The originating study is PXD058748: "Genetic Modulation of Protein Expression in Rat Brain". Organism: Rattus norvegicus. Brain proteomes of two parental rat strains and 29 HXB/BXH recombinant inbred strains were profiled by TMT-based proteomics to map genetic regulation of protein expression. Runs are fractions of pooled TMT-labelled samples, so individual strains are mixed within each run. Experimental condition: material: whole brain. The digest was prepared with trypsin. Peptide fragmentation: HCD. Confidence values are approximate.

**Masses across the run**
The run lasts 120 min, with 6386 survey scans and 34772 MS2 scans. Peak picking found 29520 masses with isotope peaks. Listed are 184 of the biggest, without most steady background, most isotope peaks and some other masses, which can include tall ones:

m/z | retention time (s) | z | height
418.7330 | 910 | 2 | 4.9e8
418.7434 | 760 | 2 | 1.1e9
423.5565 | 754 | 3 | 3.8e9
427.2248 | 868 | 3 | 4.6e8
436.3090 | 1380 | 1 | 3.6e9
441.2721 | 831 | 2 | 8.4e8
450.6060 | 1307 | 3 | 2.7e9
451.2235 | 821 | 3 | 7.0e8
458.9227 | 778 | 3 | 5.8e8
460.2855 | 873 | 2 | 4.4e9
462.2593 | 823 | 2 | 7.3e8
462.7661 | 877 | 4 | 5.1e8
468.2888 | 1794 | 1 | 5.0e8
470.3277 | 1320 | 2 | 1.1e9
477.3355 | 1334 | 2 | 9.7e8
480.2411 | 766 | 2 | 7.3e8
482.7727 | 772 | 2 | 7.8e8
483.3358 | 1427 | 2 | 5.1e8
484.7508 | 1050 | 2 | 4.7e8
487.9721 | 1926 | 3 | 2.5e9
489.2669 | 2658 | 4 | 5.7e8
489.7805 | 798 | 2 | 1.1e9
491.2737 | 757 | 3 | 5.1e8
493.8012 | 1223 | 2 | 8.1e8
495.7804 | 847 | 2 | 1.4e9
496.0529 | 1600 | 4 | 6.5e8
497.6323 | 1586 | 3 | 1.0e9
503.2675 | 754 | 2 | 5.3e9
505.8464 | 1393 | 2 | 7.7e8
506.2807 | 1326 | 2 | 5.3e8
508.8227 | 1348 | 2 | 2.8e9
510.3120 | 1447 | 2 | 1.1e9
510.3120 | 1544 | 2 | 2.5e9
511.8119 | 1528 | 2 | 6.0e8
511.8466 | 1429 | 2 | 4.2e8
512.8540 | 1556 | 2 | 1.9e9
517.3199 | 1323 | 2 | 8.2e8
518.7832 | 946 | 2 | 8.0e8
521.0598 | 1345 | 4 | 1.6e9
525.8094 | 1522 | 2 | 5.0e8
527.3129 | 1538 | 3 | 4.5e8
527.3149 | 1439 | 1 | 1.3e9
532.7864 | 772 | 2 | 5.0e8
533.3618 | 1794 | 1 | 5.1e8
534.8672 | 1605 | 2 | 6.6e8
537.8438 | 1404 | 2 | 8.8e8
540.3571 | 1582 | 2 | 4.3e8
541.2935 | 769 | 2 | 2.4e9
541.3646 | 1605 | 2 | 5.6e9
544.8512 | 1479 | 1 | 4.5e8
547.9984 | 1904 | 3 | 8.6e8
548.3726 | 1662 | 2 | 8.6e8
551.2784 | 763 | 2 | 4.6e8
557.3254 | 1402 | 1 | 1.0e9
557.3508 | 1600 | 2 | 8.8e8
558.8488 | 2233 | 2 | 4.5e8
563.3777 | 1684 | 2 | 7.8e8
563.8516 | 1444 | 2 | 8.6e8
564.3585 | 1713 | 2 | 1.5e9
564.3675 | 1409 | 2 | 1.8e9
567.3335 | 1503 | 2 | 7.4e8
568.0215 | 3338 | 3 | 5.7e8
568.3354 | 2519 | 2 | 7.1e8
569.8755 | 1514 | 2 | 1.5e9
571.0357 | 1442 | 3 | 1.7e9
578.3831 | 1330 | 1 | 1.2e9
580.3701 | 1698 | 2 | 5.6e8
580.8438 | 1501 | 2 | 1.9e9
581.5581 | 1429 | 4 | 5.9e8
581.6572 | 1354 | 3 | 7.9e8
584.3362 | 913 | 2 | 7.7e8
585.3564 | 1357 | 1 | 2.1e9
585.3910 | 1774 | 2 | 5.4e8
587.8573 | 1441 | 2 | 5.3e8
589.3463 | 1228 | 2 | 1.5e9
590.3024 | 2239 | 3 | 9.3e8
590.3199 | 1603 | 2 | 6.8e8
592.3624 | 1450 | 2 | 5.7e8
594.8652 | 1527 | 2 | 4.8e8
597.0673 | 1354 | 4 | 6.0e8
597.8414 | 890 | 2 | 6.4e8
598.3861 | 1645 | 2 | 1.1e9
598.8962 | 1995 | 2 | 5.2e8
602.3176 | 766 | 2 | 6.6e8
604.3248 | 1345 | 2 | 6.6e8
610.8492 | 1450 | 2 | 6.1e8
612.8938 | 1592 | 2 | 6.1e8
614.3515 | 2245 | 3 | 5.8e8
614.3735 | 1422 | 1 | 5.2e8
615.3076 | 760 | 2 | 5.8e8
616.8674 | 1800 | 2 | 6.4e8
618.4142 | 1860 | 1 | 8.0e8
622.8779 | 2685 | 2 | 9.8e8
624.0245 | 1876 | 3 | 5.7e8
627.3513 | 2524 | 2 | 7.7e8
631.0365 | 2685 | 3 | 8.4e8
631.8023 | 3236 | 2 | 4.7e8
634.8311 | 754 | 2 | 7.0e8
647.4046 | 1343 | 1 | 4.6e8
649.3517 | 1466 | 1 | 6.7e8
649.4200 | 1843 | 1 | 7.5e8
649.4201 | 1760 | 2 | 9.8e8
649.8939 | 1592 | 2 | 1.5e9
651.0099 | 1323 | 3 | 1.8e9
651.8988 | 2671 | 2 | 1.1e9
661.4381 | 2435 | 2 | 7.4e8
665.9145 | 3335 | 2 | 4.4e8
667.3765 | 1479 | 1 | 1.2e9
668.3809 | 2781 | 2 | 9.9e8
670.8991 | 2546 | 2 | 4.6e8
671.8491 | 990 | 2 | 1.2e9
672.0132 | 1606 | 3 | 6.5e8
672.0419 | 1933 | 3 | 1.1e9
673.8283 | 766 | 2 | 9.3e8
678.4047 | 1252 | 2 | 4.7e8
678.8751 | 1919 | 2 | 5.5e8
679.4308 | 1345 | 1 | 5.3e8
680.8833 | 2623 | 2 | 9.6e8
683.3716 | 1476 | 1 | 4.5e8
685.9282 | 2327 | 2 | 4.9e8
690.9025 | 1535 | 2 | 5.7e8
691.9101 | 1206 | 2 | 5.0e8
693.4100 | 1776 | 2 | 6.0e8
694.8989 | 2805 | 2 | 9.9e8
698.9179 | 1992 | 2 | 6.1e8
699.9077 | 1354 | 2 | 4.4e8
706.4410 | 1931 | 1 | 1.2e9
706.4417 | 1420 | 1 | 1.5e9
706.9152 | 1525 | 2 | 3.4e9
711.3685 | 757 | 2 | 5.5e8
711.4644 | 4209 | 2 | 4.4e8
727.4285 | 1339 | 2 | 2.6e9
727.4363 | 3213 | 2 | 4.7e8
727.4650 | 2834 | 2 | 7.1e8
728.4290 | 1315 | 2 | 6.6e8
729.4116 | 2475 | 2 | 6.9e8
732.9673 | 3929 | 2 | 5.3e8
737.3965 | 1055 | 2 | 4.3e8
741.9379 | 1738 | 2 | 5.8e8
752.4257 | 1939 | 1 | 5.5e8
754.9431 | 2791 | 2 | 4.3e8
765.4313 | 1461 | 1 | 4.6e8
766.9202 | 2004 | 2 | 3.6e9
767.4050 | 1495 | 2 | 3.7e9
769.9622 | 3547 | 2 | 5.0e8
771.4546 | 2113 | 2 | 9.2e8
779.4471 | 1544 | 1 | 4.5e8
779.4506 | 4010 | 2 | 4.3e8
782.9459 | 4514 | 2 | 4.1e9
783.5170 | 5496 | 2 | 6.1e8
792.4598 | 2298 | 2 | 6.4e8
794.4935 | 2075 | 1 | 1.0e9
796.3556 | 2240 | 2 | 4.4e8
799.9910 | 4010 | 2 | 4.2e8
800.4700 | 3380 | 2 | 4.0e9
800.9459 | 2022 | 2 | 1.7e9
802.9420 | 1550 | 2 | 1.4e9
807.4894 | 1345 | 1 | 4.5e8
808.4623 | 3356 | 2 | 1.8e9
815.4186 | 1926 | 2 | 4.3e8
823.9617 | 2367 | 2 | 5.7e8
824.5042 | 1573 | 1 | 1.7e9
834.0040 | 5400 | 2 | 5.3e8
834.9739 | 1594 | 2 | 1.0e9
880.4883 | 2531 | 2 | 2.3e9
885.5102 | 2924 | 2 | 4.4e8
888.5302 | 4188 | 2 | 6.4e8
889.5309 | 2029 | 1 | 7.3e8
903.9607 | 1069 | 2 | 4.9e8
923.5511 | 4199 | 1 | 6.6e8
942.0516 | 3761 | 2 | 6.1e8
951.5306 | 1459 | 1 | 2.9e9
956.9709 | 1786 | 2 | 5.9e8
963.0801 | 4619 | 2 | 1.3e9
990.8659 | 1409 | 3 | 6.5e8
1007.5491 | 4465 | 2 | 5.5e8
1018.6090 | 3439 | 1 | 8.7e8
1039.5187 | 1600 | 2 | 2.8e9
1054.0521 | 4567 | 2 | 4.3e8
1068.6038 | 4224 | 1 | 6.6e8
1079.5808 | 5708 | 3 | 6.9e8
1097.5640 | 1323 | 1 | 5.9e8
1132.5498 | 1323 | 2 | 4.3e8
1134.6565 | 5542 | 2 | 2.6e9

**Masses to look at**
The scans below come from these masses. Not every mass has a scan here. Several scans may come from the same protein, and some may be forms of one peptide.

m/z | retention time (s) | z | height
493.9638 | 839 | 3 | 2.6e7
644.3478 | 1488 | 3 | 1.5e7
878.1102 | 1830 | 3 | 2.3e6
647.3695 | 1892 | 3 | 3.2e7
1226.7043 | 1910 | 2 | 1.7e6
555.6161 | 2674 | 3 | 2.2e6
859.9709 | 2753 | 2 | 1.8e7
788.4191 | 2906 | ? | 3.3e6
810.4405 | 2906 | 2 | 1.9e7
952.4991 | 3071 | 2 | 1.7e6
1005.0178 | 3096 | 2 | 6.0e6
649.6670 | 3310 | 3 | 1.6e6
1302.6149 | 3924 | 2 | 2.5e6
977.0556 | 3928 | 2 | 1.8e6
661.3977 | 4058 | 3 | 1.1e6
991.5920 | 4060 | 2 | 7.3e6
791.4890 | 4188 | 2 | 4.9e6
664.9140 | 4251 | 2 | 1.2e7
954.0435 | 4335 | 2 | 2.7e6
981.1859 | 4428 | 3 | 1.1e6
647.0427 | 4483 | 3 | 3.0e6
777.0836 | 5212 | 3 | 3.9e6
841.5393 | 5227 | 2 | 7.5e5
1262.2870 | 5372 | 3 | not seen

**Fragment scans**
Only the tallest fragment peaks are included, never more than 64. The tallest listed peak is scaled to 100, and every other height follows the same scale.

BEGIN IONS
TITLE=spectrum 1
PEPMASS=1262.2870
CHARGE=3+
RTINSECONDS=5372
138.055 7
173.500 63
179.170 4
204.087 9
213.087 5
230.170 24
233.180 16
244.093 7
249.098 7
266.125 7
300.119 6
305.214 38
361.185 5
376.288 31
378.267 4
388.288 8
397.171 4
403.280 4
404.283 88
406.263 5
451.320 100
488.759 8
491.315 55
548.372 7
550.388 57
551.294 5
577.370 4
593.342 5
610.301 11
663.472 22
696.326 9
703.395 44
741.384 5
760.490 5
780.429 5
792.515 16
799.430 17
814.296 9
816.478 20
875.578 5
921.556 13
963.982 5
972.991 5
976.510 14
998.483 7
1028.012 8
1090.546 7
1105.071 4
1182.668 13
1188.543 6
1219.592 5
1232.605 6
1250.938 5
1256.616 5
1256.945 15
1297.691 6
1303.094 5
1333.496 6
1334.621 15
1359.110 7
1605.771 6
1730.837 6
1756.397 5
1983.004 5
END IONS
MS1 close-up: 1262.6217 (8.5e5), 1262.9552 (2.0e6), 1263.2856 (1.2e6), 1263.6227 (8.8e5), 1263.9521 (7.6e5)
Sequence: (tmtpro)-VSPDLC(cam)NEDGLTALHQC(cam)C(cam)IDNFEEIVK(tmtpro)
Match confidence: very high
Lower-ranked matches: none found
Protein: Protein phosphatase 1 regulatory inhibitor subunit 16B (Ppp1r16b, D4AA72)
Marked peaks: 451.320 [y1] | 404.283 [b1] | 550.388 [y2] | 491.315 [b2] | 703.395 [b4] | 305.214 [intact tag] | 376.288 [a1] | 663.472 [y3] | 816.478 [b5] | 792.515 [y4] | 1334.621 [b9] | 1256.945 [prec-NH3+++ 13C] | 976.510 [b6] | 921.556 [y5] | 1182.668 [y7] | 1028.012 [b16++] | 998.483 [y13++] | 244.093 [int. NE] | 1090.546 [b7] | 266.125 [int. HQ] | 1359.110 [b21++] | 1605.771 [b12] | 1297.691 [y8] | 1730.837 [y11] | 300.119 [int. SPD] | 213.087 [int. PD] | 1256.616 [prec-NH3+++] | 1219.592 [b8] | 963.982 [b15++]

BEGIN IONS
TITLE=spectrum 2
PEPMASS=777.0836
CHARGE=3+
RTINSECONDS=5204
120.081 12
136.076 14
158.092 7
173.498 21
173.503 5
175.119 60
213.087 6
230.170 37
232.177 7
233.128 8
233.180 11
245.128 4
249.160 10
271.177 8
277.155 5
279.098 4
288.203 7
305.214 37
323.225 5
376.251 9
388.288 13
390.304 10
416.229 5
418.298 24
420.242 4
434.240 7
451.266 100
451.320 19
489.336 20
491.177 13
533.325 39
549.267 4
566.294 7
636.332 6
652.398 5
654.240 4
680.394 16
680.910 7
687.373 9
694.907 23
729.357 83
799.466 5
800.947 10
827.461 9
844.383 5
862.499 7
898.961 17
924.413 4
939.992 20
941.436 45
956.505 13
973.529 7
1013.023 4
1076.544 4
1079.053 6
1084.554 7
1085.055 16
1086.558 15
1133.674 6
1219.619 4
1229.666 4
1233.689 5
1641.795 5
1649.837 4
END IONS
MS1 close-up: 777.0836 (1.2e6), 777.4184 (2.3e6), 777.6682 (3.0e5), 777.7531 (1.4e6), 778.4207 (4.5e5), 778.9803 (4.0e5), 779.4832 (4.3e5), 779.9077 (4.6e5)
Sequence: (tmtpro)-LDFFEK(tmtpro)PDYDYLR
Match confidence: very high
Lower-ranked matches: none found
Protein: Casein kinase I isoform gamma-2 (Csnk1g2, Q62762) (or a close relative)
Marked peaks: 451.266 [y3] | 729.357 [y5] | 175.119 [y1] | 941.436 [y7] | 533.325 [b2] | 305.214 [intact tag] | 418.298 [b1] | 694.907 [b6++] | 939.992 [b10++] | 898.961 [y11++] | 680.394 [b3] | 136.076 [immonium Y] | 956.505 [b5] | 491.177 [int. PDYD] | 120.081 [immonium F] | 390.304 [a1] | 800.947 [b8++] | 249.160 [int. YL-CO] | 687.373 [y8++] | 827.461 [b4] | 271.177 [y2-NH3] | 158.092 [y1-NH3] | 566.294 [y4] | 434.240 [y3-NH3] | 288.203 [y2] | 213.087 [int. PD] | 844.383 [y6] | 277.155 [int. YL] | 652.398 [a3] | 799.466 [a4] | 924.413 [y7-NH3] | 279.098 [int. DY] | 549.267 [y4-NH3] | 654.240 [int. PDYDY] | 1649.837 [y10]

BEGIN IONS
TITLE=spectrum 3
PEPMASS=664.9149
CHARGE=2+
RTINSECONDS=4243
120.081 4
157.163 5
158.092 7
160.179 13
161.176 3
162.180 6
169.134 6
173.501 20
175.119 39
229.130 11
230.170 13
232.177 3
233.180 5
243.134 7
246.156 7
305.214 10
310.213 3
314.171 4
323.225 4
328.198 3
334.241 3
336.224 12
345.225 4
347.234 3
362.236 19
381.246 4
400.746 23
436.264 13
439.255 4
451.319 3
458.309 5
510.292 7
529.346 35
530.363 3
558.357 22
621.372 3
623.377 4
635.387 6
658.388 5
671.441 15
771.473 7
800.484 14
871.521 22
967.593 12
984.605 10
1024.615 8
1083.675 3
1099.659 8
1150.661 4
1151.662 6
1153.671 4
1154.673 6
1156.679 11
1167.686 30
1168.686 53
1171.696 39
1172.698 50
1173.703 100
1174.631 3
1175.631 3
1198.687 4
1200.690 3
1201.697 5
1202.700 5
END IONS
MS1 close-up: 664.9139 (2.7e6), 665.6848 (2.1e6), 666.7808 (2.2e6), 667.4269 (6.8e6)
Sequence: (tmtpro)-GPVLEALVAR
Match confidence: very high
Lower-ranked matches: none found
Protein: U5 small nuclear ribonucleoprotein 200 kDa helicase (Snrnp200, F1LNJ2)
Marked peaks: 175.119 [y1] | 529.346 [y5] | 871.521 [b6] | 558.357 [b3] | 362.236 [b1] | 671.441 [b4] | 800.484 [b5] | 967.593 [y9] | 229.130 [y2-NH3] | 984.605 [b7] | 305.214 [intact tag] | 246.156 [y2] | 771.473 [y7] | 158.092 [y1-NH3] | 510.292 [int. PVLEA] | 458.309 [y4] | 658.388 [y6] | 439.255 [int. PVLE] | 345.225 [y3] | 623.377 [int. PVLEAL] | 314.171 [int. LEA] | 530.363 [a3] | 328.198 [y3-NH3] | 310.213 [int. PVL] | 1083.675 [b8] | 334.241 [a1]

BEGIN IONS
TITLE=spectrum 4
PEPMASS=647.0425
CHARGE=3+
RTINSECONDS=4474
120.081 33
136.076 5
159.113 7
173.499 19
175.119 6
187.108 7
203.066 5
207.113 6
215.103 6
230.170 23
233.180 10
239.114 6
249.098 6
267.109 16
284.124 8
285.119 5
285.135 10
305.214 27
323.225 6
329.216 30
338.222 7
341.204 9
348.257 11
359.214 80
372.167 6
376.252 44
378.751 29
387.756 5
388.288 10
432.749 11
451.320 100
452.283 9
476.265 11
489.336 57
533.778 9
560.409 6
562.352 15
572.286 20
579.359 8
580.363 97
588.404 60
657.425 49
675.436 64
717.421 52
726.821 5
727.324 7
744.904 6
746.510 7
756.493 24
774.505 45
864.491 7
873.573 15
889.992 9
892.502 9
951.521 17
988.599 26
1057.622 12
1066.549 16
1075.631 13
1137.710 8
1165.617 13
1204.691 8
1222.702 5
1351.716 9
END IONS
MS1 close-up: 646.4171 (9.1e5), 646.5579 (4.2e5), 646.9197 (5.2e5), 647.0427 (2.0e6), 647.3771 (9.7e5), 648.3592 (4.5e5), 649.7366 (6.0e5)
Sequence: (tmtpro)-ALVSVVDSFHEK(tmtpro)
Match confidence: very high
Lower-ranked matches: none found
Protein: Spectrin repeat containing nuclear envelope protein 1 (Syne1, A0ABK0LBQ4)
Marked peaks: 451.320 [y1] | 580.363 [y2] | 359.214 [y3++] | 675.436 [b4] | 588.404 [b3] | 489.336 [b2] | 717.421 [y3] | 657.425 [b4-H2O] | 774.505 [b5] | 376.252 [b1] | 120.081 [immonium F] | 305.214 [intact tag] | 988.599 [b7] | 756.493 [b5-H2O] | 951.521 [y5] | 267.109 [int. HE] | 1066.549 [y6] | 873.573 [b6] | 562.352 [y2-H2O] | 1165.617 [y7] | 1075.631 [b8] | 1057.622 [b8-H2O] | 432.749 [y4++] | 476.265 [y5++] | 348.257 [a1] | 285.135 [int. FH] | 533.778 [y6++] | 1351.716 [y9] | 1204.691 [b9-H2O] | 864.491 [y4] | 746.510 [a5] | 159.113 [int. VS-CO] | 187.108 [int. VS] | 215.103 [int. VD] | 560.409 [a3] | 372.167 [int. SFH] | 249.098 [int. HE-H2O] | 239.114 [int. HE-CO] | 744.904 [b11++] | 203.066 [int. DS] | 1222.702 [b9]

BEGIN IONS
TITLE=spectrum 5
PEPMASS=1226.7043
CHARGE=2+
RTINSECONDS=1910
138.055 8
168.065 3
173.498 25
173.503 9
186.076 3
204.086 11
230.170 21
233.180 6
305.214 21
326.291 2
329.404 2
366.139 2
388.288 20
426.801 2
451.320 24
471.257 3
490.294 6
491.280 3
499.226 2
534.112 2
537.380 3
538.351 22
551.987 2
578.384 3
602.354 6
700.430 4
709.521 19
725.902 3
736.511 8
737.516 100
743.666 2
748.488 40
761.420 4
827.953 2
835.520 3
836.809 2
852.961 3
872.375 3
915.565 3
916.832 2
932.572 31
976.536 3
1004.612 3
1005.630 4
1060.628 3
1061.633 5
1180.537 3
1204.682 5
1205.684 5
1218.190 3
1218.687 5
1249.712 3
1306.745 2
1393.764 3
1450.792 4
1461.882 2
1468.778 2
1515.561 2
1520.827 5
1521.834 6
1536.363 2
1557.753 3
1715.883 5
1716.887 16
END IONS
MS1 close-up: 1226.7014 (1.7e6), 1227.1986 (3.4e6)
Sequence: (tmtpro)-K(tmtpro)PGNNEGSGAPSPLSK(tmtpro)
Match confidence: very high
Lower-ranked matches: none found
Protein: Clathrin coat assembly protein AP180 (Snap91, Q05140)
Marked peaks: 737.516 [b1] | 748.488 [y4] | 932.572 [y6] | 451.320 [y1] | 538.351 [y2] | 305.214 [intact tag] | 709.521 [a1] | 1521.834 [b10 13C] | 1715.883 [y15] | 1218.687 [prec-NH3++ 13C] | 1520.827 [b10] | 1205.684 [y10 13C] | 1204.682 [y10] | 1005.630 [b4] | 1060.628 [y8] | 852.961 [b12++] | 1218.190 [prec-NH3++] | 835.520 [y5]

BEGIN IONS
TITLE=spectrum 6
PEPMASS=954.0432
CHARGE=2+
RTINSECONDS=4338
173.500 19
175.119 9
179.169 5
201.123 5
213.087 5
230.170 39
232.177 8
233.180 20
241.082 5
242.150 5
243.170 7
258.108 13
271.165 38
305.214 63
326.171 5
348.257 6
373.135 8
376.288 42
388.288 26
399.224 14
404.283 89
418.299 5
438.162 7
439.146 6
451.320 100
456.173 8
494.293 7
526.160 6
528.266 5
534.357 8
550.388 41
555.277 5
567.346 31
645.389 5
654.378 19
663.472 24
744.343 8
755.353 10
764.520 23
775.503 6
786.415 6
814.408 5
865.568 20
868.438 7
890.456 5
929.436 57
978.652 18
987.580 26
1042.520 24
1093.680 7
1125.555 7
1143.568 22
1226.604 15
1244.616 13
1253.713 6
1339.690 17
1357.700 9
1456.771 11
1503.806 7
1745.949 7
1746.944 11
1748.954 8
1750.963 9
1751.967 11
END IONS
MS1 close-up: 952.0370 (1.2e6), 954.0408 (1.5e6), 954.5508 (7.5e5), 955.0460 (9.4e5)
Sequence: (tmtpro)-VYSC(cam)DLTTLVK(tmtpro)
Match confidence: very high
Lower-ranked matches: none found
Protein: a variant or close relative of Chimaerin (Chn2, A6K0U4)
Marked peaks: 451.320 [y1] | 404.283 [b1] | 305.214 [intact tag] | 929.436 [b5] | 376.288 [a1] | 550.388 [y2] | 567.346 [b2] | 1042.520 [b6] | 663.472 [y3] | 764.520 [y4] | 1143.568 [b7] | 865.568 [y5] | 654.378 [b3] | 978.652 [y6] | 1339.690 [b9-H2O] | 1226.604 [b8-H2O] | 1244.616 [b8] | 1456.771 [b10] | 1357.700 [b9] | 1503.806 [y10] | 1125.555 [b7-H2O] | 1093.680 [y7] | 526.160 [int. YSC(cam)D] | 1253.713 [y8] | 786.415 [a4] | 814.408 [b4]

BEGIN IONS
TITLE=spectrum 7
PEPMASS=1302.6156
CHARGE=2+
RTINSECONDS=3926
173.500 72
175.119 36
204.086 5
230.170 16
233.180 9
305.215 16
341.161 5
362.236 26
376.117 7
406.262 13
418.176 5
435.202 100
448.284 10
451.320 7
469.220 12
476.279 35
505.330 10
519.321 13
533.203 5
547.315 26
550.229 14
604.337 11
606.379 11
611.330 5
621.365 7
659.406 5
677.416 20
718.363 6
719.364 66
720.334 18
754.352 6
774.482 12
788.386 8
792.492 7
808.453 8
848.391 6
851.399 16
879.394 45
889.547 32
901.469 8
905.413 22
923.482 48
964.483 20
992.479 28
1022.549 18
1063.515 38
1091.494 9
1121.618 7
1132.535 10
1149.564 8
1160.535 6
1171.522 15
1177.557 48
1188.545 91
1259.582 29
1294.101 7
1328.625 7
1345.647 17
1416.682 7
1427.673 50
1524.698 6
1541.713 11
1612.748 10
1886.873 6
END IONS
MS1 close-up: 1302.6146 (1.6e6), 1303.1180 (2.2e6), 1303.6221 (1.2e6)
Sequence: (tmtpro)-GNAGDC(cam)LANPAAPWGQGIDMER
Match confidence: very high
Lower-ranked matches: none found
Protein: Glutamate receptor 4 (Gria4, P19493)
Marked peaks: 435.202 [y3] | 1188.545 [y10] | 719.364 [b5] | 1427.673 [y13] | 1177.557 [b9] | 879.394 [b6] | 1063.515 [b8] | 175.119 [y1] | 476.279 [b2] | 1259.582 [y11] | 992.479 [b7] | 547.315 [b3] | 362.236 [b1] | 905.413 [y8] | 964.483 [a7] | 720.334 [y6] | 1345.647 [b11] | 851.399 [a6] | 305.215 [intact tag] | 1171.522 [y10-NH3] | 550.229 [y4] | 519.321 [a3] | 469.220 [int. PWGQ] | 1541.713 [y14] | 604.337 [b4] | 1612.748 [y15] | 448.284 [a2] | 1091.494 [y9] | 1149.564 [a9] | 1328.625 [b11-NH3] | 1416.682 [b12] | 1294.101 [prec-NH3++] | 376.117 [int. DME] | 848.391 [y7] | 1160.535 [b9-NH3] | 1524.698 [y14-NH3] | 533.203 [y4-NH3] | 418.176 [y3-NH3] | 341.161 [int. PWG]

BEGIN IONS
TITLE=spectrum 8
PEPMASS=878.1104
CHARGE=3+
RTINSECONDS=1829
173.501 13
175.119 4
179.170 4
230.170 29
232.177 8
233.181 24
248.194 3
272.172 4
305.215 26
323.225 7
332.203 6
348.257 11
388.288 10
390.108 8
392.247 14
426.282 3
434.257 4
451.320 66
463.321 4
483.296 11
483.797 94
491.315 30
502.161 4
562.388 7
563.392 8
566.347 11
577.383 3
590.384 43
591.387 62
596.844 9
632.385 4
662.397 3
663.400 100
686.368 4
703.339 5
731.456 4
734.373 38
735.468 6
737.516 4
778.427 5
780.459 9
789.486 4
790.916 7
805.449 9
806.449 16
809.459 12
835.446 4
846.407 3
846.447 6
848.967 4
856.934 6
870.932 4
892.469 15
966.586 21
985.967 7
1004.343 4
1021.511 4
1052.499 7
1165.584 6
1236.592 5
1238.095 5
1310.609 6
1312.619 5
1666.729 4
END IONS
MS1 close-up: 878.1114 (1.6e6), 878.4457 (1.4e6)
Sequence: (tmtpro)-K(tmtpro)NDPEC(cam)DLC(cam)GGDPDK(tmtpro)
Match confidence: very high
Lower-ranked matches: none found
Protein: E3 ubiquitin-protein ligase UHRF (Uhrf2, A0ABK0LZ93)
Marked peaks: 663.400 [y3] | 483.797 [b3++] | 451.320 [y1] | 734.373 [b7++] | 305.215 [intact tag] | 966.586 [b3] | 892.469 [y6] | 566.347 [y2] | 596.844 [b5++] | 390.108 [int. C(cam)GGD] | 1052.499 [y7] | 790.916 [b8++] | 332.203 [y3++] | 1165.584 [y8] | 778.427 [y4] | 737.516 [b1] | 835.446 [y5] | 870.932 [b9++] | 1666.729 [y12] | 502.161 [int. DPEC(cam)] | 426.282 [b2++]

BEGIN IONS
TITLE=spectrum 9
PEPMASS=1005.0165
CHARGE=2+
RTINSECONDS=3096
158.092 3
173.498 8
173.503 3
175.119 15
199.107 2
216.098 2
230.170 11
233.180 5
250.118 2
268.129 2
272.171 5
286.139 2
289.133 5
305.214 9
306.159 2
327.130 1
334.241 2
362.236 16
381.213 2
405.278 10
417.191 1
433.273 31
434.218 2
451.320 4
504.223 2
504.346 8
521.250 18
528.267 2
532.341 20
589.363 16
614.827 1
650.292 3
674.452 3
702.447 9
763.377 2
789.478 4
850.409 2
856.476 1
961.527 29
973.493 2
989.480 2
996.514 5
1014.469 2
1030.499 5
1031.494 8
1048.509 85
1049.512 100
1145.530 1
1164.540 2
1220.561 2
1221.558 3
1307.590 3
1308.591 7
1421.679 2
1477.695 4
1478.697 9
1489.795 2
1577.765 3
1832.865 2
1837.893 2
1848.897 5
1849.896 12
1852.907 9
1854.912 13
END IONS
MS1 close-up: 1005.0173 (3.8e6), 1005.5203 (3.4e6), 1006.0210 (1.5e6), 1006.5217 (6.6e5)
Sequence: (tmtpro)-GAVGLSGDPTSLESQMR
Match confidence: very high
Lower-ranked matches: none found
Protein: Spectrin repeat containing nuclear envelope protein 1 (Syne1, A0ABK0LBQ4)
Marked peaks: 1049.512 [y9 13C] | 1048.509 [y9] | 433.273 [b2] | 961.527 [b8] | 532.341 [b3] | 521.250 [y4] | 589.363 [b4] | 362.236 [b1] | 175.119 [y1] | 405.278 [a2] | 702.447 [b5] | 305.214 [intact tag] | 504.346 [a3] | 996.514 [prec-NH3++] | 1030.499 [y9-H2O] | 289.133 [y2-NH3] | 789.478 [b6] | 1477.695 [y14] | 1307.590 [y12] | 674.452 [a5] | 158.092 [y1-NH3] | 650.292 [y5] | 306.159 [y2] | 850.409 [y7] | 504.223 [y4-NH3] | 528.267 [int. PTSLE] | 268.129 [int. PTS-H2O] | 286.139 [int. PTS] | 334.241 [a1] | 434.218 [y3] | 1220.561 [y11] | 763.377 [y6] | 216.098 [int. SQ] | 199.107 [int. PT] | 1145.530 [y10-H2O] | 417.191 [y3-NH3]

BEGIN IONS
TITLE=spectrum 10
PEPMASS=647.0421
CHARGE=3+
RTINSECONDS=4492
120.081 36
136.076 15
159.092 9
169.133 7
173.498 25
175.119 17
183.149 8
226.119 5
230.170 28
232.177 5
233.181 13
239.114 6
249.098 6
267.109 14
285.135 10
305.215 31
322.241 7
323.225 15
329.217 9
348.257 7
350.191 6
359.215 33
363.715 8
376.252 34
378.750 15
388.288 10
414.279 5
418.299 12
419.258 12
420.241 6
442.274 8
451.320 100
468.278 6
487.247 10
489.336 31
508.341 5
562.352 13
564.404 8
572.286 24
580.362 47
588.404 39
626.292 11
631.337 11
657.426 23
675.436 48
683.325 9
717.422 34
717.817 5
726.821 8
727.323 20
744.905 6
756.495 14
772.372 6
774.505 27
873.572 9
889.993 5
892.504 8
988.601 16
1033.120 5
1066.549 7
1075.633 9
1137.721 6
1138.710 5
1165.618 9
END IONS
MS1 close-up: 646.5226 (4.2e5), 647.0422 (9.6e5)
Same precursor as scan 4 and at about the same time. The peaks in common include scan 4's b8, b11++, y1, y2, y3, y3++, y6 and y7.
Sequence: (tmtpro)-ALVSVVDSFHEK(tmtpro)
Match confidence: very high
Lower-ranked matches: none found
Protein: Spectrin repeat containing nuclear envelope protein 1 (Syne1, A0ABK0LBQ4)
Marked peaks: 451.320 [y1] | 675.436 [b4] | 580.362 [y2] | 588.404 [b3] | 120.081 [immonium F] | 376.252 [b1] | 717.422 [y3] | 359.215 [y3++] | 305.215 [intact tag] | 489.336 [b2] | 774.505 [b5] | 657.426 [b4-H2O] | 988.601 [b7] | 756.495 [b5-H2O] | 267.109 [int. HE] | 562.352 [y2-H2O] | 285.135 [int. FH] | 873.572 [b6] | 1165.618 [y7] | 1075.633 [b8] | 1066.549 [y6] | 348.257 [a1] | 744.905 [b11++] | 239.114 [int. HE-CO] | 249.098 [int. HE-H2O]

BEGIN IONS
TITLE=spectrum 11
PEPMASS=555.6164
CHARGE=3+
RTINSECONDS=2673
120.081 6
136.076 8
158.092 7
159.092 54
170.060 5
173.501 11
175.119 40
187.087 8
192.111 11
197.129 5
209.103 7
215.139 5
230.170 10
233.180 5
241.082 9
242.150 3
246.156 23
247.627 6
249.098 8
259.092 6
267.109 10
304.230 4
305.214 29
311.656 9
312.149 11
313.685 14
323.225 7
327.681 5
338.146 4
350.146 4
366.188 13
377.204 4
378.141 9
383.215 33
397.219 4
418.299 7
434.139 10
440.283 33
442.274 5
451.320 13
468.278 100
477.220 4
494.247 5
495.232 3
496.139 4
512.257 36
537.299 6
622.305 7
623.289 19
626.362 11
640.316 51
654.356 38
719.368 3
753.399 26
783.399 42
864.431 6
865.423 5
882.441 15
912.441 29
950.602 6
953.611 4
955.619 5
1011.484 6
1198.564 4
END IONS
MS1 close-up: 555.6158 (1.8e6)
Sequence: (tmtpro)-YWEELQEHAR
Match confidence: very high
Lower-ranked matches: none found
Protein: Spectrin repeat containing nuclear envelope protein 1 (Syne1, A0ABK0LBQ4)
Marked peaks: 468.278 [b1] | 159.092 [immonium W] | 640.316 [y5] | 783.399 [b3] | 175.119 [y1] | 654.356 [b2] | 512.257 [y4] | 383.215 [y3] | 440.283 [a1] | 912.441 [b4] | 305.214 [intact tag] | 753.399 [y6] | 246.156 [y2] | 623.289 [y5-NH3] | 882.441 [y7] | 366.188 [y3-NH3] | 312.149 [y5-NH3++] | 626.362 [a2] | 192.111 [y3++] | 267.109 [int. EH] | 311.656 [y5-H2O++] | 241.082 [int. EE-H2O] | 249.098 [int. EH-H2O] | 136.076 [immonium Y] | 158.092 [y1-NH3] | 209.103 [int. HA] | 622.305 [y5-H2O] | 1011.484 [y8] | 247.627 [y4-H2O++] | 864.431 [y7-H2O] | 259.092 [int. EE] | 494.247 [y4-H2O] | 865.423 [y7-NH3] | 377.204 [y6++] | 338.146 [int. EHA] | 495.232 [y4-NH3] | 242.150 [int. LQ]

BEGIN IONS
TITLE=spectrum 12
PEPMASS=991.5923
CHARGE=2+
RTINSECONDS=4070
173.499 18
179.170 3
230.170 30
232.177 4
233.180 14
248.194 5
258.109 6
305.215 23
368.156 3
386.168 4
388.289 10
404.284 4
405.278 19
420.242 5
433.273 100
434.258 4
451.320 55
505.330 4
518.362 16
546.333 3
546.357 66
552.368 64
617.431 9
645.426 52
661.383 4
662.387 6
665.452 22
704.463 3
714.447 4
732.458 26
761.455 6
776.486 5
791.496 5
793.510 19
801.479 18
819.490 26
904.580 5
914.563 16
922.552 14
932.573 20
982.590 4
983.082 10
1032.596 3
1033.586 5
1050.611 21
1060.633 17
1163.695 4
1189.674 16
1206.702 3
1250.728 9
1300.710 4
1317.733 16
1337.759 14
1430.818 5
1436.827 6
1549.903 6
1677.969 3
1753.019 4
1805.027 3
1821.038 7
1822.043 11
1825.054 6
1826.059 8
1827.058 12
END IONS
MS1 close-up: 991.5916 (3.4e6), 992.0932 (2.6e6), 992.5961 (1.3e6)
Sequence: (tmtpro)-QIVSSIQEQITK(tmtpro)
Match confidence: very high
Lower-ranked matches: none found
Protein: Spectrin repeat containing nuclear envelope protein 1 (Syne1, A0ABK0LBQ4)
Marked peaks: 433.273 [b1] | 546.357 [b2] | 552.368 [y2] | 451.320 [y1] | 645.426 [b3] | 819.490 [b5] | 732.458 [b4] | 305.215 [intact tag] | 665.452 [y3] | 1050.611 [y6] | 932.573 [b6] | 405.278 [a1] | 793.510 [y4] | 801.479 [b5-H2O] | 1060.633 [b7] | 1317.733 [b9] | 518.362 [a2] | 1189.674 [b8] | 914.563 [b6-H2O] | 922.552 [y5] | 1337.759 [y9] | 983.082 [prec-NH3++] | 1250.728 [y8] | 617.431 [a3] | 258.109 [int. QE] | 1436.827 [y10] | 1549.903 [y11] | 1430.818 [b10] | 904.580 [a6] | 1033.586 [y6-NH3] | 776.486 [y4-NH3] | 791.496 [a5] | 1163.695 [y7] | 714.447 [b4-H2O] | 386.168 [int. QEQ] | 1300.710 [b9-NH3] | 982.590 [prec-H2O++] | 1032.596 [y6-H2O] | 368.156 [int. QEQ-H2O] | 704.463 [a4]

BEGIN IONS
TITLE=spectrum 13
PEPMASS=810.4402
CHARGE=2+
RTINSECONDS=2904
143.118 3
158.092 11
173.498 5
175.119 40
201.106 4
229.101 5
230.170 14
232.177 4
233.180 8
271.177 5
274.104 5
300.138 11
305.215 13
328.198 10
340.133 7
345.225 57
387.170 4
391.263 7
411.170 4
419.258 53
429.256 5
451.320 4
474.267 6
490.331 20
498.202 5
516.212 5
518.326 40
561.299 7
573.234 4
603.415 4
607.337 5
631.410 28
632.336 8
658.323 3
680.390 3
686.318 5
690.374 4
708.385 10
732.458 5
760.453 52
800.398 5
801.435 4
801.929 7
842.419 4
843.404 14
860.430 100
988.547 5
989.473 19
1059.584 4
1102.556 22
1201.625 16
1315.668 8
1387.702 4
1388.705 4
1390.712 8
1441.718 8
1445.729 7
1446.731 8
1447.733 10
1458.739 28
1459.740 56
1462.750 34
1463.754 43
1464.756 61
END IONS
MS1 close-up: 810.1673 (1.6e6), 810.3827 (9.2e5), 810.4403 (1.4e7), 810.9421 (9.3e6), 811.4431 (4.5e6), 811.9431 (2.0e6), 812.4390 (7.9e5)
Sequence: (tmtpro)-NVIEPMASEGLR
Match confidence: very high
Lower-ranked matches: none found
Protein: Plasma membrane calcium-transporting ATPase 4 (Atp2b4, Q64542)
Marked peaks: 860.430 [y8] | 345.225 [y3] | 419.258 [b1] | 760.453 [b4] | 175.119 [y1] | 518.326 [b2] | 631.410 [b3] | 1102.556 [y10] | 490.331 [a2] | 989.473 [y9] | 1201.625 [y11] | 843.404 [y8-NH3] | 305.215 [intact tag] | 158.092 [y1-NH3] | 300.138 [int. PMA] | 328.198 [y3-NH3] | 632.336 [y6] | 801.929 [prec-NH3++] | 391.263 [a1] | 561.299 [y5] | 474.267 [y4] | 988.547 [b6] | 229.101 [int. PM] | 516.212 [int. PMASE] | 274.104 [int. SEG] | 271.177 [y2-NH3] | 732.458 [a4] | 387.170 [int. PMAS] | 603.415 [a3] | 801.435 [prec-H2O++] | 201.106 [int. PM-CO] | 842.419 [y8-H2O] | 1059.584 [b7] | 573.234 [int. PMASEG]

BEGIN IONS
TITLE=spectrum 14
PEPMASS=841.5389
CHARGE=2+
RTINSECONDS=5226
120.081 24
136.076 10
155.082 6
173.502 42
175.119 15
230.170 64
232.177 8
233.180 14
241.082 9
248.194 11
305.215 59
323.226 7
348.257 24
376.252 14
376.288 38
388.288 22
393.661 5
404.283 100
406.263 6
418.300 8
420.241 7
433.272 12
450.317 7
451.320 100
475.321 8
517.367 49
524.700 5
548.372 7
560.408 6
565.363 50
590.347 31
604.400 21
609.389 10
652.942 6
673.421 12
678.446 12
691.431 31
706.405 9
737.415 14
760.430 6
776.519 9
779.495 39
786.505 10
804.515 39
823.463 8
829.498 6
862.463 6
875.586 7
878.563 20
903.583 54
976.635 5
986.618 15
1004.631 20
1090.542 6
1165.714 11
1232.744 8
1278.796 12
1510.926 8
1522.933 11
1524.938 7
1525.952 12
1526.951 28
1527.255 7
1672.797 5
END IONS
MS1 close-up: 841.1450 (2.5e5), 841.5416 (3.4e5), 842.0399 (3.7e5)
Sequence: (tmtpro)-VLSSLVTLNK(tmtpro)
Match confidence: very high
Lower-ranked matches: none found
Protein: Rho guanine nucleotide exchange factor 7 (Arhgef7, A0A8I6AP31)
Marked peaks: 451.320 [y1] | 404.283 [b1] | 305.215 [intact tag] | 903.583 [b6] | 565.363 [y2] | 517.367 [b2] | 804.515 [b5] | 779.495 [y4] | 376.288 [a1] | 691.431 [b4] | 604.400 [b3] | 878.563 [y5] | 1004.631 [b7] | 986.618 [b7-H2O] | 673.421 [b4-H2O] | 1278.796 [y9] | 678.446 [y3] | 1165.714 [y8] | 786.505 [b5-H2O] | 776.519 [a5] | 875.586 [a6] | 976.635 [a7]

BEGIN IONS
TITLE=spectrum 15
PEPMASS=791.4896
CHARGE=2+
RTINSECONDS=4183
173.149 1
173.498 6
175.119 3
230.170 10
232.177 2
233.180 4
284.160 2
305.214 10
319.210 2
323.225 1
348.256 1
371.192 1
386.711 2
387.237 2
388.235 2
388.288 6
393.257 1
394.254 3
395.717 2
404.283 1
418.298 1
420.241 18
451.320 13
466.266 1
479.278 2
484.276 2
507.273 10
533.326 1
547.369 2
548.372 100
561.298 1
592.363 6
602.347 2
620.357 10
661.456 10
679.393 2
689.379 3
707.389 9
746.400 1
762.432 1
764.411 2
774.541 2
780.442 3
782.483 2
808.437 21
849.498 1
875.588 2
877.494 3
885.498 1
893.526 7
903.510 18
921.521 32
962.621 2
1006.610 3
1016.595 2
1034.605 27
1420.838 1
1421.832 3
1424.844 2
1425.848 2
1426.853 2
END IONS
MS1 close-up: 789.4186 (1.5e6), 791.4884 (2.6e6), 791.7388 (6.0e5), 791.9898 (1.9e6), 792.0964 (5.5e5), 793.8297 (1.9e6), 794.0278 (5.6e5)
Sequence: (tmtpro)-DSLSTLIPK(tmtpro)
Match confidence: very high
Lower-ranked matches: none found
Protein: Ankyrin repeat domain containing 50 (Ankrd50, F1LWB9)
Marked peaks: 548.372 [y2] | 921.521 [b6] | 1034.605 [b7] | 808.437 [b5] | 420.241 [b1] | 903.510 [b6-H2O] | 451.320 [y1] | 620.357 [b3] | 305.214 [intact tag] | 507.273 [b2] | 661.456 [y3] | 707.389 [b4] | 893.526 [a6] | 592.363 [a3] | 1006.610 [a7] | 780.442 [a5] | 689.379 [b4-H2O] | 1016.595 [b7-H2O] | 875.588 [y5] | 679.393 [a4] | 782.483 [prec-H2O++] | 962.621 [y6] | 774.541 [y4] | 602.347 [b3-H2O] | 479.278 [a2]

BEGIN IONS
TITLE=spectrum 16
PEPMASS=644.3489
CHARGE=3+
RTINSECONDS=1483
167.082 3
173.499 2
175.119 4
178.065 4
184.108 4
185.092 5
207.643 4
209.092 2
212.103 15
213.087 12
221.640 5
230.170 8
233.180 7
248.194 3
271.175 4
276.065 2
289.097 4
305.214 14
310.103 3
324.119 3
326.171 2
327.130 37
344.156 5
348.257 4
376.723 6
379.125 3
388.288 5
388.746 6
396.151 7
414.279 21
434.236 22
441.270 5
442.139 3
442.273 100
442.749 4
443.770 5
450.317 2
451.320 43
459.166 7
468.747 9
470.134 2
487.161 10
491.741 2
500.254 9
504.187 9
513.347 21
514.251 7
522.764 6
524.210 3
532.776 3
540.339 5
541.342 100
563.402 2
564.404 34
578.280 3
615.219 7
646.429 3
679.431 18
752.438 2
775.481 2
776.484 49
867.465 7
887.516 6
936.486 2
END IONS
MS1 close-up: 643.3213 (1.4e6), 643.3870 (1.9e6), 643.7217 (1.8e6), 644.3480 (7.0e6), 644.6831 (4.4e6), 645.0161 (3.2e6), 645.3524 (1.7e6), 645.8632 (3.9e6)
Sequence: (tmtpro)-HVPNDC(cam)QPDLK(tmtpro)
Match confidence: very high
Lower-ranked matches: none found
Protein: Chimaerin (Chn2, A6K0U4)
Marked peaks: 442.273 [b1] | 541.342 [b2] | 776.484 [y4] | 451.320 [y1] | 327.130 [int. PND] | 564.404 [y2] | 434.236 [b5++] | 513.347 [a2] | 414.279 [a1] | 679.431 [y3] | 212.103 [int. PN] | 305.214 [intact tag] | 213.087 [int. PD] | 487.161 [int. PNDC(cam)] | 514.251 [b6++] | 867.465 [b5] | 615.219 [int. PNDC(cam)Q] | 388.746 [y4++] | 887.516 [y5-NH3] | 376.723 [b4++] | 185.092 [int. PD-CO] | 443.770 [y5-H2O++] | 221.640 [b1++] | 184.108 [int. PN-CO] | 271.175 [b2++] | 289.097 [int. C(cam)Q] | 578.280 [b7++] | 276.065 [int. DC(cam)] | 326.171 [int. PDL] | 752.438 [b4]

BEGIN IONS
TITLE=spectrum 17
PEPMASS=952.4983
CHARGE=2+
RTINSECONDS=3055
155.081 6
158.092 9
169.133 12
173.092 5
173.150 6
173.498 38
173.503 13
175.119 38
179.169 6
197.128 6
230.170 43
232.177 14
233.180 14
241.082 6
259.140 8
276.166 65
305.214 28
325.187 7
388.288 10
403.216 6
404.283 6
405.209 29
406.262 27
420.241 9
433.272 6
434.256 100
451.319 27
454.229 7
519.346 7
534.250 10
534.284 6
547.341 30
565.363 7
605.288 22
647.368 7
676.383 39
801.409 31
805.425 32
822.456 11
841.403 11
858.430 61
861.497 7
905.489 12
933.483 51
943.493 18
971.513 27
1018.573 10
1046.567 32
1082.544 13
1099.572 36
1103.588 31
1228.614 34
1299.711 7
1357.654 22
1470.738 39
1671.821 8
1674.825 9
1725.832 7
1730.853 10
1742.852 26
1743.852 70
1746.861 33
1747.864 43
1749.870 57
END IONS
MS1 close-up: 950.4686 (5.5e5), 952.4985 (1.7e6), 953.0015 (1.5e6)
Sequence: (tmtpro)-ELEEQLGPVAEETR
Match confidence: very high
Lower-ranked matches: none found
Protein: Apolipoprotein E (Apoe, P02650)
Marked peaks: 434.256 [b1] | 276.166 [y2] | 858.430 [y8] | 933.483 [b5] | 1470.738 [y13] | 676.383 [b3] | 175.119 [y1] | 1099.572 [y10] | 1228.614 [y11] | 805.425 [b4] | 1046.567 [b6] | 1103.588 [b7] | 801.409 [y7] | 547.341 [b2] | 405.209 [y3] | 305.214 [intact tag] | 971.513 [y9] | 406.262 [a1] | 605.288 [y5] | 1357.654 [y12] | 943.493 [prec-H2O++] | 1082.544 [y10-NH3] | 169.133 [int. PV-CO] | 905.489 [a5] | 841.403 [y8-NH3] | 534.250 [y4] | 1018.573 [a6] | 158.092 [y1-NH3] | 259.140 [y2-NH3] | 325.187 [int. GPVA] | 1299.711 [b9] | 519.346 [a2] | 155.081 [int. GP] | 197.128 [int. PV]

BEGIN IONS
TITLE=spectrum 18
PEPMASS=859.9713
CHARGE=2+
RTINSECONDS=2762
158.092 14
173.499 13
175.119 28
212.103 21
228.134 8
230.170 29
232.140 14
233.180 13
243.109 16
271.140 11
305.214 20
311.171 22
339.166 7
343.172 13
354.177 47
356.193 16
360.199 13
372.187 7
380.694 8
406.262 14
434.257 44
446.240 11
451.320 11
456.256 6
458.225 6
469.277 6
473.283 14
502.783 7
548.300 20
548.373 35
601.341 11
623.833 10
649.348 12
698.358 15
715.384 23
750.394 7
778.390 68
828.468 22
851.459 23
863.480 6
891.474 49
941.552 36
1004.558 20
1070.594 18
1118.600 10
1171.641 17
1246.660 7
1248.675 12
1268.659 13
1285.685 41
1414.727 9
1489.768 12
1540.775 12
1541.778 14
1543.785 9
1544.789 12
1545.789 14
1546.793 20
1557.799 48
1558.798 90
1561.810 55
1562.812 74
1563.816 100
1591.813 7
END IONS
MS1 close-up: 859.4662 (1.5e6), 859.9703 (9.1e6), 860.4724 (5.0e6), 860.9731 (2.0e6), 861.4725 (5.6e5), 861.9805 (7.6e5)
Sequence: (tmtpro)-ENTEIINQLQGR
Match confidence: very high
Lower-ranked matches: none found
Protein: Spectrin repeat containing nuclear envelope protein 1 (Syne1, A0ABK0LBQ4)
Marked peaks: 778.390 [b4] | 891.474 [b5] | 434.257 [b1] | 1285.685 [y11] | 941.552 [y8] | 175.119 [y1] | 715.384 [y6] | 851.459 [prec-NH3++] | 828.468 [y7] | 1004.558 [b6] | 305.214 [intact tag] | 548.300 [b2] | 1070.594 [y9] | 1171.641 [y10] | 243.109 [int. NQ] | 356.193 [int. INQ] | 698.358 [y6-NH3] | 473.283 [y4] | 232.140 [y2] | 158.092 [y1-NH3] | 406.262 [a1] | 343.172 [y3-NH3] | 360.199 [y3] | 1268.659 [y11-NH3] | 649.348 [b3] | 601.341 [y5] | 1118.600 [b7] | 228.134 [int. IN] | 750.394 [a4] | 1246.660 [b8] | 863.480 [a5] | 458.225 [int. NTEI] | 456.256 [y4-NH3] | 469.277 [int. IINQ]

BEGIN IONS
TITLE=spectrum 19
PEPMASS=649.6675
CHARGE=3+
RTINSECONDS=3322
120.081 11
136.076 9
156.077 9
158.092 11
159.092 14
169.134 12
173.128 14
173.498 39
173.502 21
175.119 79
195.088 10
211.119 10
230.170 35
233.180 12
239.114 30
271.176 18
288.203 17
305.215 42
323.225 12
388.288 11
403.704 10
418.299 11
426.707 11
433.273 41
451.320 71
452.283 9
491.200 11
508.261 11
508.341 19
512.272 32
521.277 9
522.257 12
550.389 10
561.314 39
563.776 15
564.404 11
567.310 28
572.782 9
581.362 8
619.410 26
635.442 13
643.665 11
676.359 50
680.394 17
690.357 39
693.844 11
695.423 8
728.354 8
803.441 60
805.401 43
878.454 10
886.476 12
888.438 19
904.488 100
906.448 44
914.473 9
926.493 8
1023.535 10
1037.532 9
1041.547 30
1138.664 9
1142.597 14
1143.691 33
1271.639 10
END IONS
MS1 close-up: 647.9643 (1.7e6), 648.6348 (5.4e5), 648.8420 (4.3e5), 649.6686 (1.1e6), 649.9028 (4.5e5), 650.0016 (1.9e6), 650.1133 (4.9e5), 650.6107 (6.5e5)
Sequence: (tmtpro)-QQDETHTLESWLR
Match confidence: very high
Lower-ranked matches: none found
Protein: Testis expressed gene 10 (Predicted) (Tex10, A6KJF4)
Marked peaks: 904.488 [y7] | 175.119 [y1] | 803.441 [y6] | 676.359 [b3] | 906.448 [b5] | 805.401 [b4] | 305.215 [intact tag] | 433.273 [b1] | 690.357 [y5] | 561.314 [y4] | 512.272 [y8-H2O++] | 239.114 [int. TH] | 1041.547 [y8] | 888.438 [b5-H2O] | 271.176 [y2-NH3] | 288.203 [y2] | 563.776 [b7-H2O++] | 159.092 [immonium W] | 1142.597 [y9] | 886.476 [y7-H2O] | 522.257 [b6++] | 158.092 [y1-NH3] | 643.665 [prec-H2O+++] | 693.844 [b9++] | 1023.535 [y8-H2O] | 211.119 [int. TH-CO] | 878.454 [a5] | 1271.639 [y10] | 572.782 [b7++] | 521.277 [y8++] | 728.354 [b10-H2O++]

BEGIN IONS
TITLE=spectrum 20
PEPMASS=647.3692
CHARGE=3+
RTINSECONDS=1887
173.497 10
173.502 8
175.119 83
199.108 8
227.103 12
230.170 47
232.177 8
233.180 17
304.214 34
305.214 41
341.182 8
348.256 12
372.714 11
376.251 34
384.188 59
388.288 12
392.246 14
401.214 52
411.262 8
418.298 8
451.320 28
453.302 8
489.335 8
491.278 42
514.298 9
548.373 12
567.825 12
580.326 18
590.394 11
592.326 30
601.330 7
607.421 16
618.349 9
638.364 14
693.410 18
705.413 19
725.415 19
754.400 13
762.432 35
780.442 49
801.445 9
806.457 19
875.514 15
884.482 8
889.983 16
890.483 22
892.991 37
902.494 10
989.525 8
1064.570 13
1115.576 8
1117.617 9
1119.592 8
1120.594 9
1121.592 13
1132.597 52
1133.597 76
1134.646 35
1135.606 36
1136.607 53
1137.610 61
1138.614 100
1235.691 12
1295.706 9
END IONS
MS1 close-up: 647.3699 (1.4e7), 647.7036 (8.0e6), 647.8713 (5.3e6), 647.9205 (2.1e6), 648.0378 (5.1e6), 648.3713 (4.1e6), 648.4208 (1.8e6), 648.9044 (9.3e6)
Sequence: (tmtpro)-ADTLTPSEVDRK(tmtpro)
Match confidence: very high
Lower-ranked matches: none found
Protein: Septin-4 (Septin4, A0A096MJN4)
Marked peaks: 491.278 [b2] | 305.214 [intact tag] | 1134.646 [y7] | 376.251 [b1] | 304.214 [y2++] | 592.326 [b3] | 451.320 [y1] | 806.457 [b5] | 705.413 [b4] | 725.415 [y10++] | 607.421 [y2] | 348.256 [a1] | 1235.691 [y8] | 567.825 [y7++] | 590.394 [y2-NH3] | 1117.617 [y7-NH3] | 618.349 [y8++] | 1120.594 [b8 13C] | 1119.592 [b8] | 411.262 [y4++]

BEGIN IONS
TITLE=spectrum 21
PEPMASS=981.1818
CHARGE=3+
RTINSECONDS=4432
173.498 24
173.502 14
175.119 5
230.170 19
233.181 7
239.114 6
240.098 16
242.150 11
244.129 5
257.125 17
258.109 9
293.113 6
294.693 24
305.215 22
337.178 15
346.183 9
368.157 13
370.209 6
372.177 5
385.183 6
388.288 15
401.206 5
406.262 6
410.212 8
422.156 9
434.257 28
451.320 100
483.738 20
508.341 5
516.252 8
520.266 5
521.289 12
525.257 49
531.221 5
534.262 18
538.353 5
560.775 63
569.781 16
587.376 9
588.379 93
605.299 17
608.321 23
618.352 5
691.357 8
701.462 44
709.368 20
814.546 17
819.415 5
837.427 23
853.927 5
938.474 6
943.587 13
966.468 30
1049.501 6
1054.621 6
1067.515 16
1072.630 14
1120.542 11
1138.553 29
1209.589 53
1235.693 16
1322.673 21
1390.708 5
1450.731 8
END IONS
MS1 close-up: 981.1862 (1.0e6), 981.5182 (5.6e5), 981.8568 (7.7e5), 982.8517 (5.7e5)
Sequence: (tmtpro)-ESSTQETAALQQQYEEILHK(tmtpro)
Match confidence: very high
Lower-ranked matches: none found
Protein: Spectrin repeat containing nuclear envelope protein 1 (Syne1, A0ABK0LBQ4)
Marked peaks: 451.320 [y1] | 588.379 [y2] | 1209.589 [b9] | 701.462 [y3] | 966.468 [b6] | 1138.553 [b8] | 434.257 [b1] | 294.693 [y2++] | 608.321 [b3] | 837.427 [b5] | 305.215 [intact tag] | 1322.673 [b10] | 709.368 [b4] | 257.125 [int. QQ] | 814.546 [y4] | 1235.693 [y7] | 1067.515 [b7] | 240.098 [int. QE-H2O] | 1072.630 [y6] | 943.587 [y5] | 521.289 [b2] | 1120.542 [b8-H2O] | 242.150 [int. LQ] | 258.109 [int. QE] | 422.156 [int. YEE] | 691.357 [b4-H2O] | 1450.731 [b11] | 370.209 [int. LQQ] | 293.113 [int. YE] | 385.183 [int. QQQ] | 938.474 [a6] | 406.262 [a1] | 1054.621 [y6-H2O] | 1049.501 [b7-H2O] | 244.129 [int. TAA] | 372.177 [int. EEI] | 618.352 [y7++] | 819.415 [b5-H2O]

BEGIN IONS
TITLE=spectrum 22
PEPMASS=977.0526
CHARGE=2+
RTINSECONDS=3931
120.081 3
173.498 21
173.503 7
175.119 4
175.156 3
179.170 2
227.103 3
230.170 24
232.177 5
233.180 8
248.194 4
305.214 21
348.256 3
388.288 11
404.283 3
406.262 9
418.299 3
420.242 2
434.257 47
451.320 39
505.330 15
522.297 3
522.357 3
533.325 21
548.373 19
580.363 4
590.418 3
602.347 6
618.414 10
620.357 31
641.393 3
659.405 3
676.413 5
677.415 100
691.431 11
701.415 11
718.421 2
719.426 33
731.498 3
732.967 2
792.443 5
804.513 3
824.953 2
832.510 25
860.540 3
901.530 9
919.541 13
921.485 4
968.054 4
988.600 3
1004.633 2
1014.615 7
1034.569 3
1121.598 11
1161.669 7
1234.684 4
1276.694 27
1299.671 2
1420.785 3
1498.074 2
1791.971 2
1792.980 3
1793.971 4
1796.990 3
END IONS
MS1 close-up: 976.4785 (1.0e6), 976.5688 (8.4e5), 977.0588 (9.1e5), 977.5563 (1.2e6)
Sequence: (tmtpro)-EVSVISLEDPEK(tmtpro)
Match confidence: very high
Lower-ranked matches: none found
Protein: Paraneoplastic antigen Ma-like N-terminal domain-containing protein (Pnma8c, A0ABK0LFP6)
Marked peaks: 677.415 [y3] | 434.257 [b1] | 451.320 [y1] | 719.426 [b4] | 620.357 [b3] | 1276.694 [b9] | 832.510 [b5] | 533.325 [b2] | 305.214 [intact tag] | 505.330 [a2] | 919.541 [b6] | 701.415 [b4-H2O] | 691.431 [a4] | 1121.598 [y7] | 901.530 [b6-H2O] | 406.262 [a1] | 1014.615 [b7-H2O] | 1161.669 [b8] | 602.347 [b3-H2O] | 792.443 [y4] | 921.485 [y5] | 1234.684 [y8] | 968.054 [prec-H2O++] | 580.363 [y2] | 1034.569 [y6] | 659.405 [y3-H2O] | 1420.785 [y10] | 227.103 [int. PE] | 804.513 [a5]

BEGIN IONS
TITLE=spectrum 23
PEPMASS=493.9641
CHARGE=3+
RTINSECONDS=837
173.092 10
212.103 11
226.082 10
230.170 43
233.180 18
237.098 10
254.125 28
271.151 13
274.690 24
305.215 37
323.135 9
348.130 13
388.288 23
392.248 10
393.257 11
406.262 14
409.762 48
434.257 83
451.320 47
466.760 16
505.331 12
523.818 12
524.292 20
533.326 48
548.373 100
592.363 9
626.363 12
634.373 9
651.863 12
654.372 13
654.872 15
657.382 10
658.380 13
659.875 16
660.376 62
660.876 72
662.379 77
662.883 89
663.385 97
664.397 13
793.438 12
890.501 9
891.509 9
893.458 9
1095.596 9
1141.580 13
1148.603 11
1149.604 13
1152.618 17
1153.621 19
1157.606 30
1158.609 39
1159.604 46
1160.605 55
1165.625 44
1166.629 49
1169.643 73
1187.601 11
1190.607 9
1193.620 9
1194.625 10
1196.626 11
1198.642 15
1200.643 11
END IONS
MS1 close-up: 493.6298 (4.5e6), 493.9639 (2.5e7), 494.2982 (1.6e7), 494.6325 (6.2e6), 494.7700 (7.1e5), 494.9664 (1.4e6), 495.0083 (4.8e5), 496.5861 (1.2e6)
Sequence: (tmtpro)-EVENRPK(tmtpro)
Match confidence: high
Lower-ranked matches: none found
Protein: Chimaerin (Chn2, A6K0U4)
Marked peaks: 548.373 [y2] | 434.257 [b1] | 533.326 [b2] | 409.762 [y4++] | 451.320 [y1] | 305.215 [intact tag] | 274.690 [y2++] | 466.760 [b5++] | 406.262 [a1] | 523.818 [y6++] | 505.331 [a2] | 634.373 [a3]

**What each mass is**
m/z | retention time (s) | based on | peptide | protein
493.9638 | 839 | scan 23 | (tmtpro)-EVENRPK(tmtpro) | Chn2
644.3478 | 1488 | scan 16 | (tmtpro)-HVPNDC(cam)QPDLK(tmtpro) | Chn2
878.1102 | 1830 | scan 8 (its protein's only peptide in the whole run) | (tmtpro)-K(tmtpro)NDPEC(cam)DLC(cam)GGDPDK(tmtpro) | Uhrf2 (rests on one peptide)
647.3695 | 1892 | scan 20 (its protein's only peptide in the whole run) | (tmtpro)-ADTLTPSEVDRK(tmtpro) | Septin4 (rests on one peptide)
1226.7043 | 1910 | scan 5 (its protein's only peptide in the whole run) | (tmtpro)-K(tmtpro)PGNNEGSGAPSPLSK(tmtpro) | Snap91 (rests on one peptide)
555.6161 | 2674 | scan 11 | (tmtpro)-YWEELQEHAR | Syne1
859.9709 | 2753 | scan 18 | (tmtpro)-ENTEIINQLQGR | Syne1
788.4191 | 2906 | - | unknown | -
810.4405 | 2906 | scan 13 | (tmtpro)-NVIEPMASEGLR | Atp2b4
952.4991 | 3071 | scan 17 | (tmtpro)-ELEEQLGPVAEETR | Apoe
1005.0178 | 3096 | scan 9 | (tmtpro)-GAVGLSGDPTSLESQMR | Syne1
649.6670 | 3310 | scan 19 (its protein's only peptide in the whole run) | (tmtpro)-QQDETHTLESWLR | Tex10 (rests on one peptide)
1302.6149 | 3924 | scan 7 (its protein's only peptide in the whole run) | (tmtpro)-GNAGDC(cam)LANPAAPWGQGIDMER | Gria4 (rests on one peptide)
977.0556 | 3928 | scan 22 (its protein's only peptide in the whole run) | (tmtpro)-EVSVISLEDPEK(tmtpro) | Pnma8c (rests on one peptide)
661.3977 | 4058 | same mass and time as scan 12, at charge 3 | (tmtpro)-QIVSSIQEQITK(tmtpro) | Syne1
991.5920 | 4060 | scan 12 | (tmtpro)-QIVSSIQEQITK(tmtpro) | Syne1
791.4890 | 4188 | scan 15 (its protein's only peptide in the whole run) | (tmtpro)-DSLSTLIPK(tmtpro) | Ankrd50 (rests on one peptide)
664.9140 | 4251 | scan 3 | (tmtpro)-GPVLEALVAR | Snrnp200
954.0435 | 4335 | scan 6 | (tmtpro)-VYSC(cam)DLTTLVK(tmtpro) | a variant or close relative of Chn2
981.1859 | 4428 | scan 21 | (tmtpro)-ESSTQETAALQQQYEEILHK(tmtpro) | Syne1
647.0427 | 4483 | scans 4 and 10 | (tmtpro)-ALVSVVDSFHEK(tmtpro) | Syne1
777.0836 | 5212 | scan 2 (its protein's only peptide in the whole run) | (tmtpro)-LDFFEK(tmtpro)PDYDYLR | Csnk1g2 (or a close relative) (rests on one peptide)
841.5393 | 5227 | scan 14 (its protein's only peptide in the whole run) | (tmtpro)-VLSSLVTLNK(tmtpro) | Arhgef7 (rests on one peptide)
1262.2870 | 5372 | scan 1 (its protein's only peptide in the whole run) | (tmtpro)-VSPDLC(cam)NEDGLTALHQC(cam)C(cam)IDNFEEIVK(tmtpro) | Ppp1r16b (rests on one peptide)

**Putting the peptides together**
- Scans 4, 9, 10, 11, 12, 18 and 21: 6 peptides of Spectrin repeat containing nuclear envelope protein 1 (Syne1, A0ABK0LBQ4). These scans cover residues 1520-1529, 1611-1630, 2468-2479, 5135-5146, 5210-5221 and 8306-8322 of its 8717 residues.
- Scans 6, 16 and 23: 3 peptides of Chimaerin (Chn2, A6K0U4) or of its close relatives.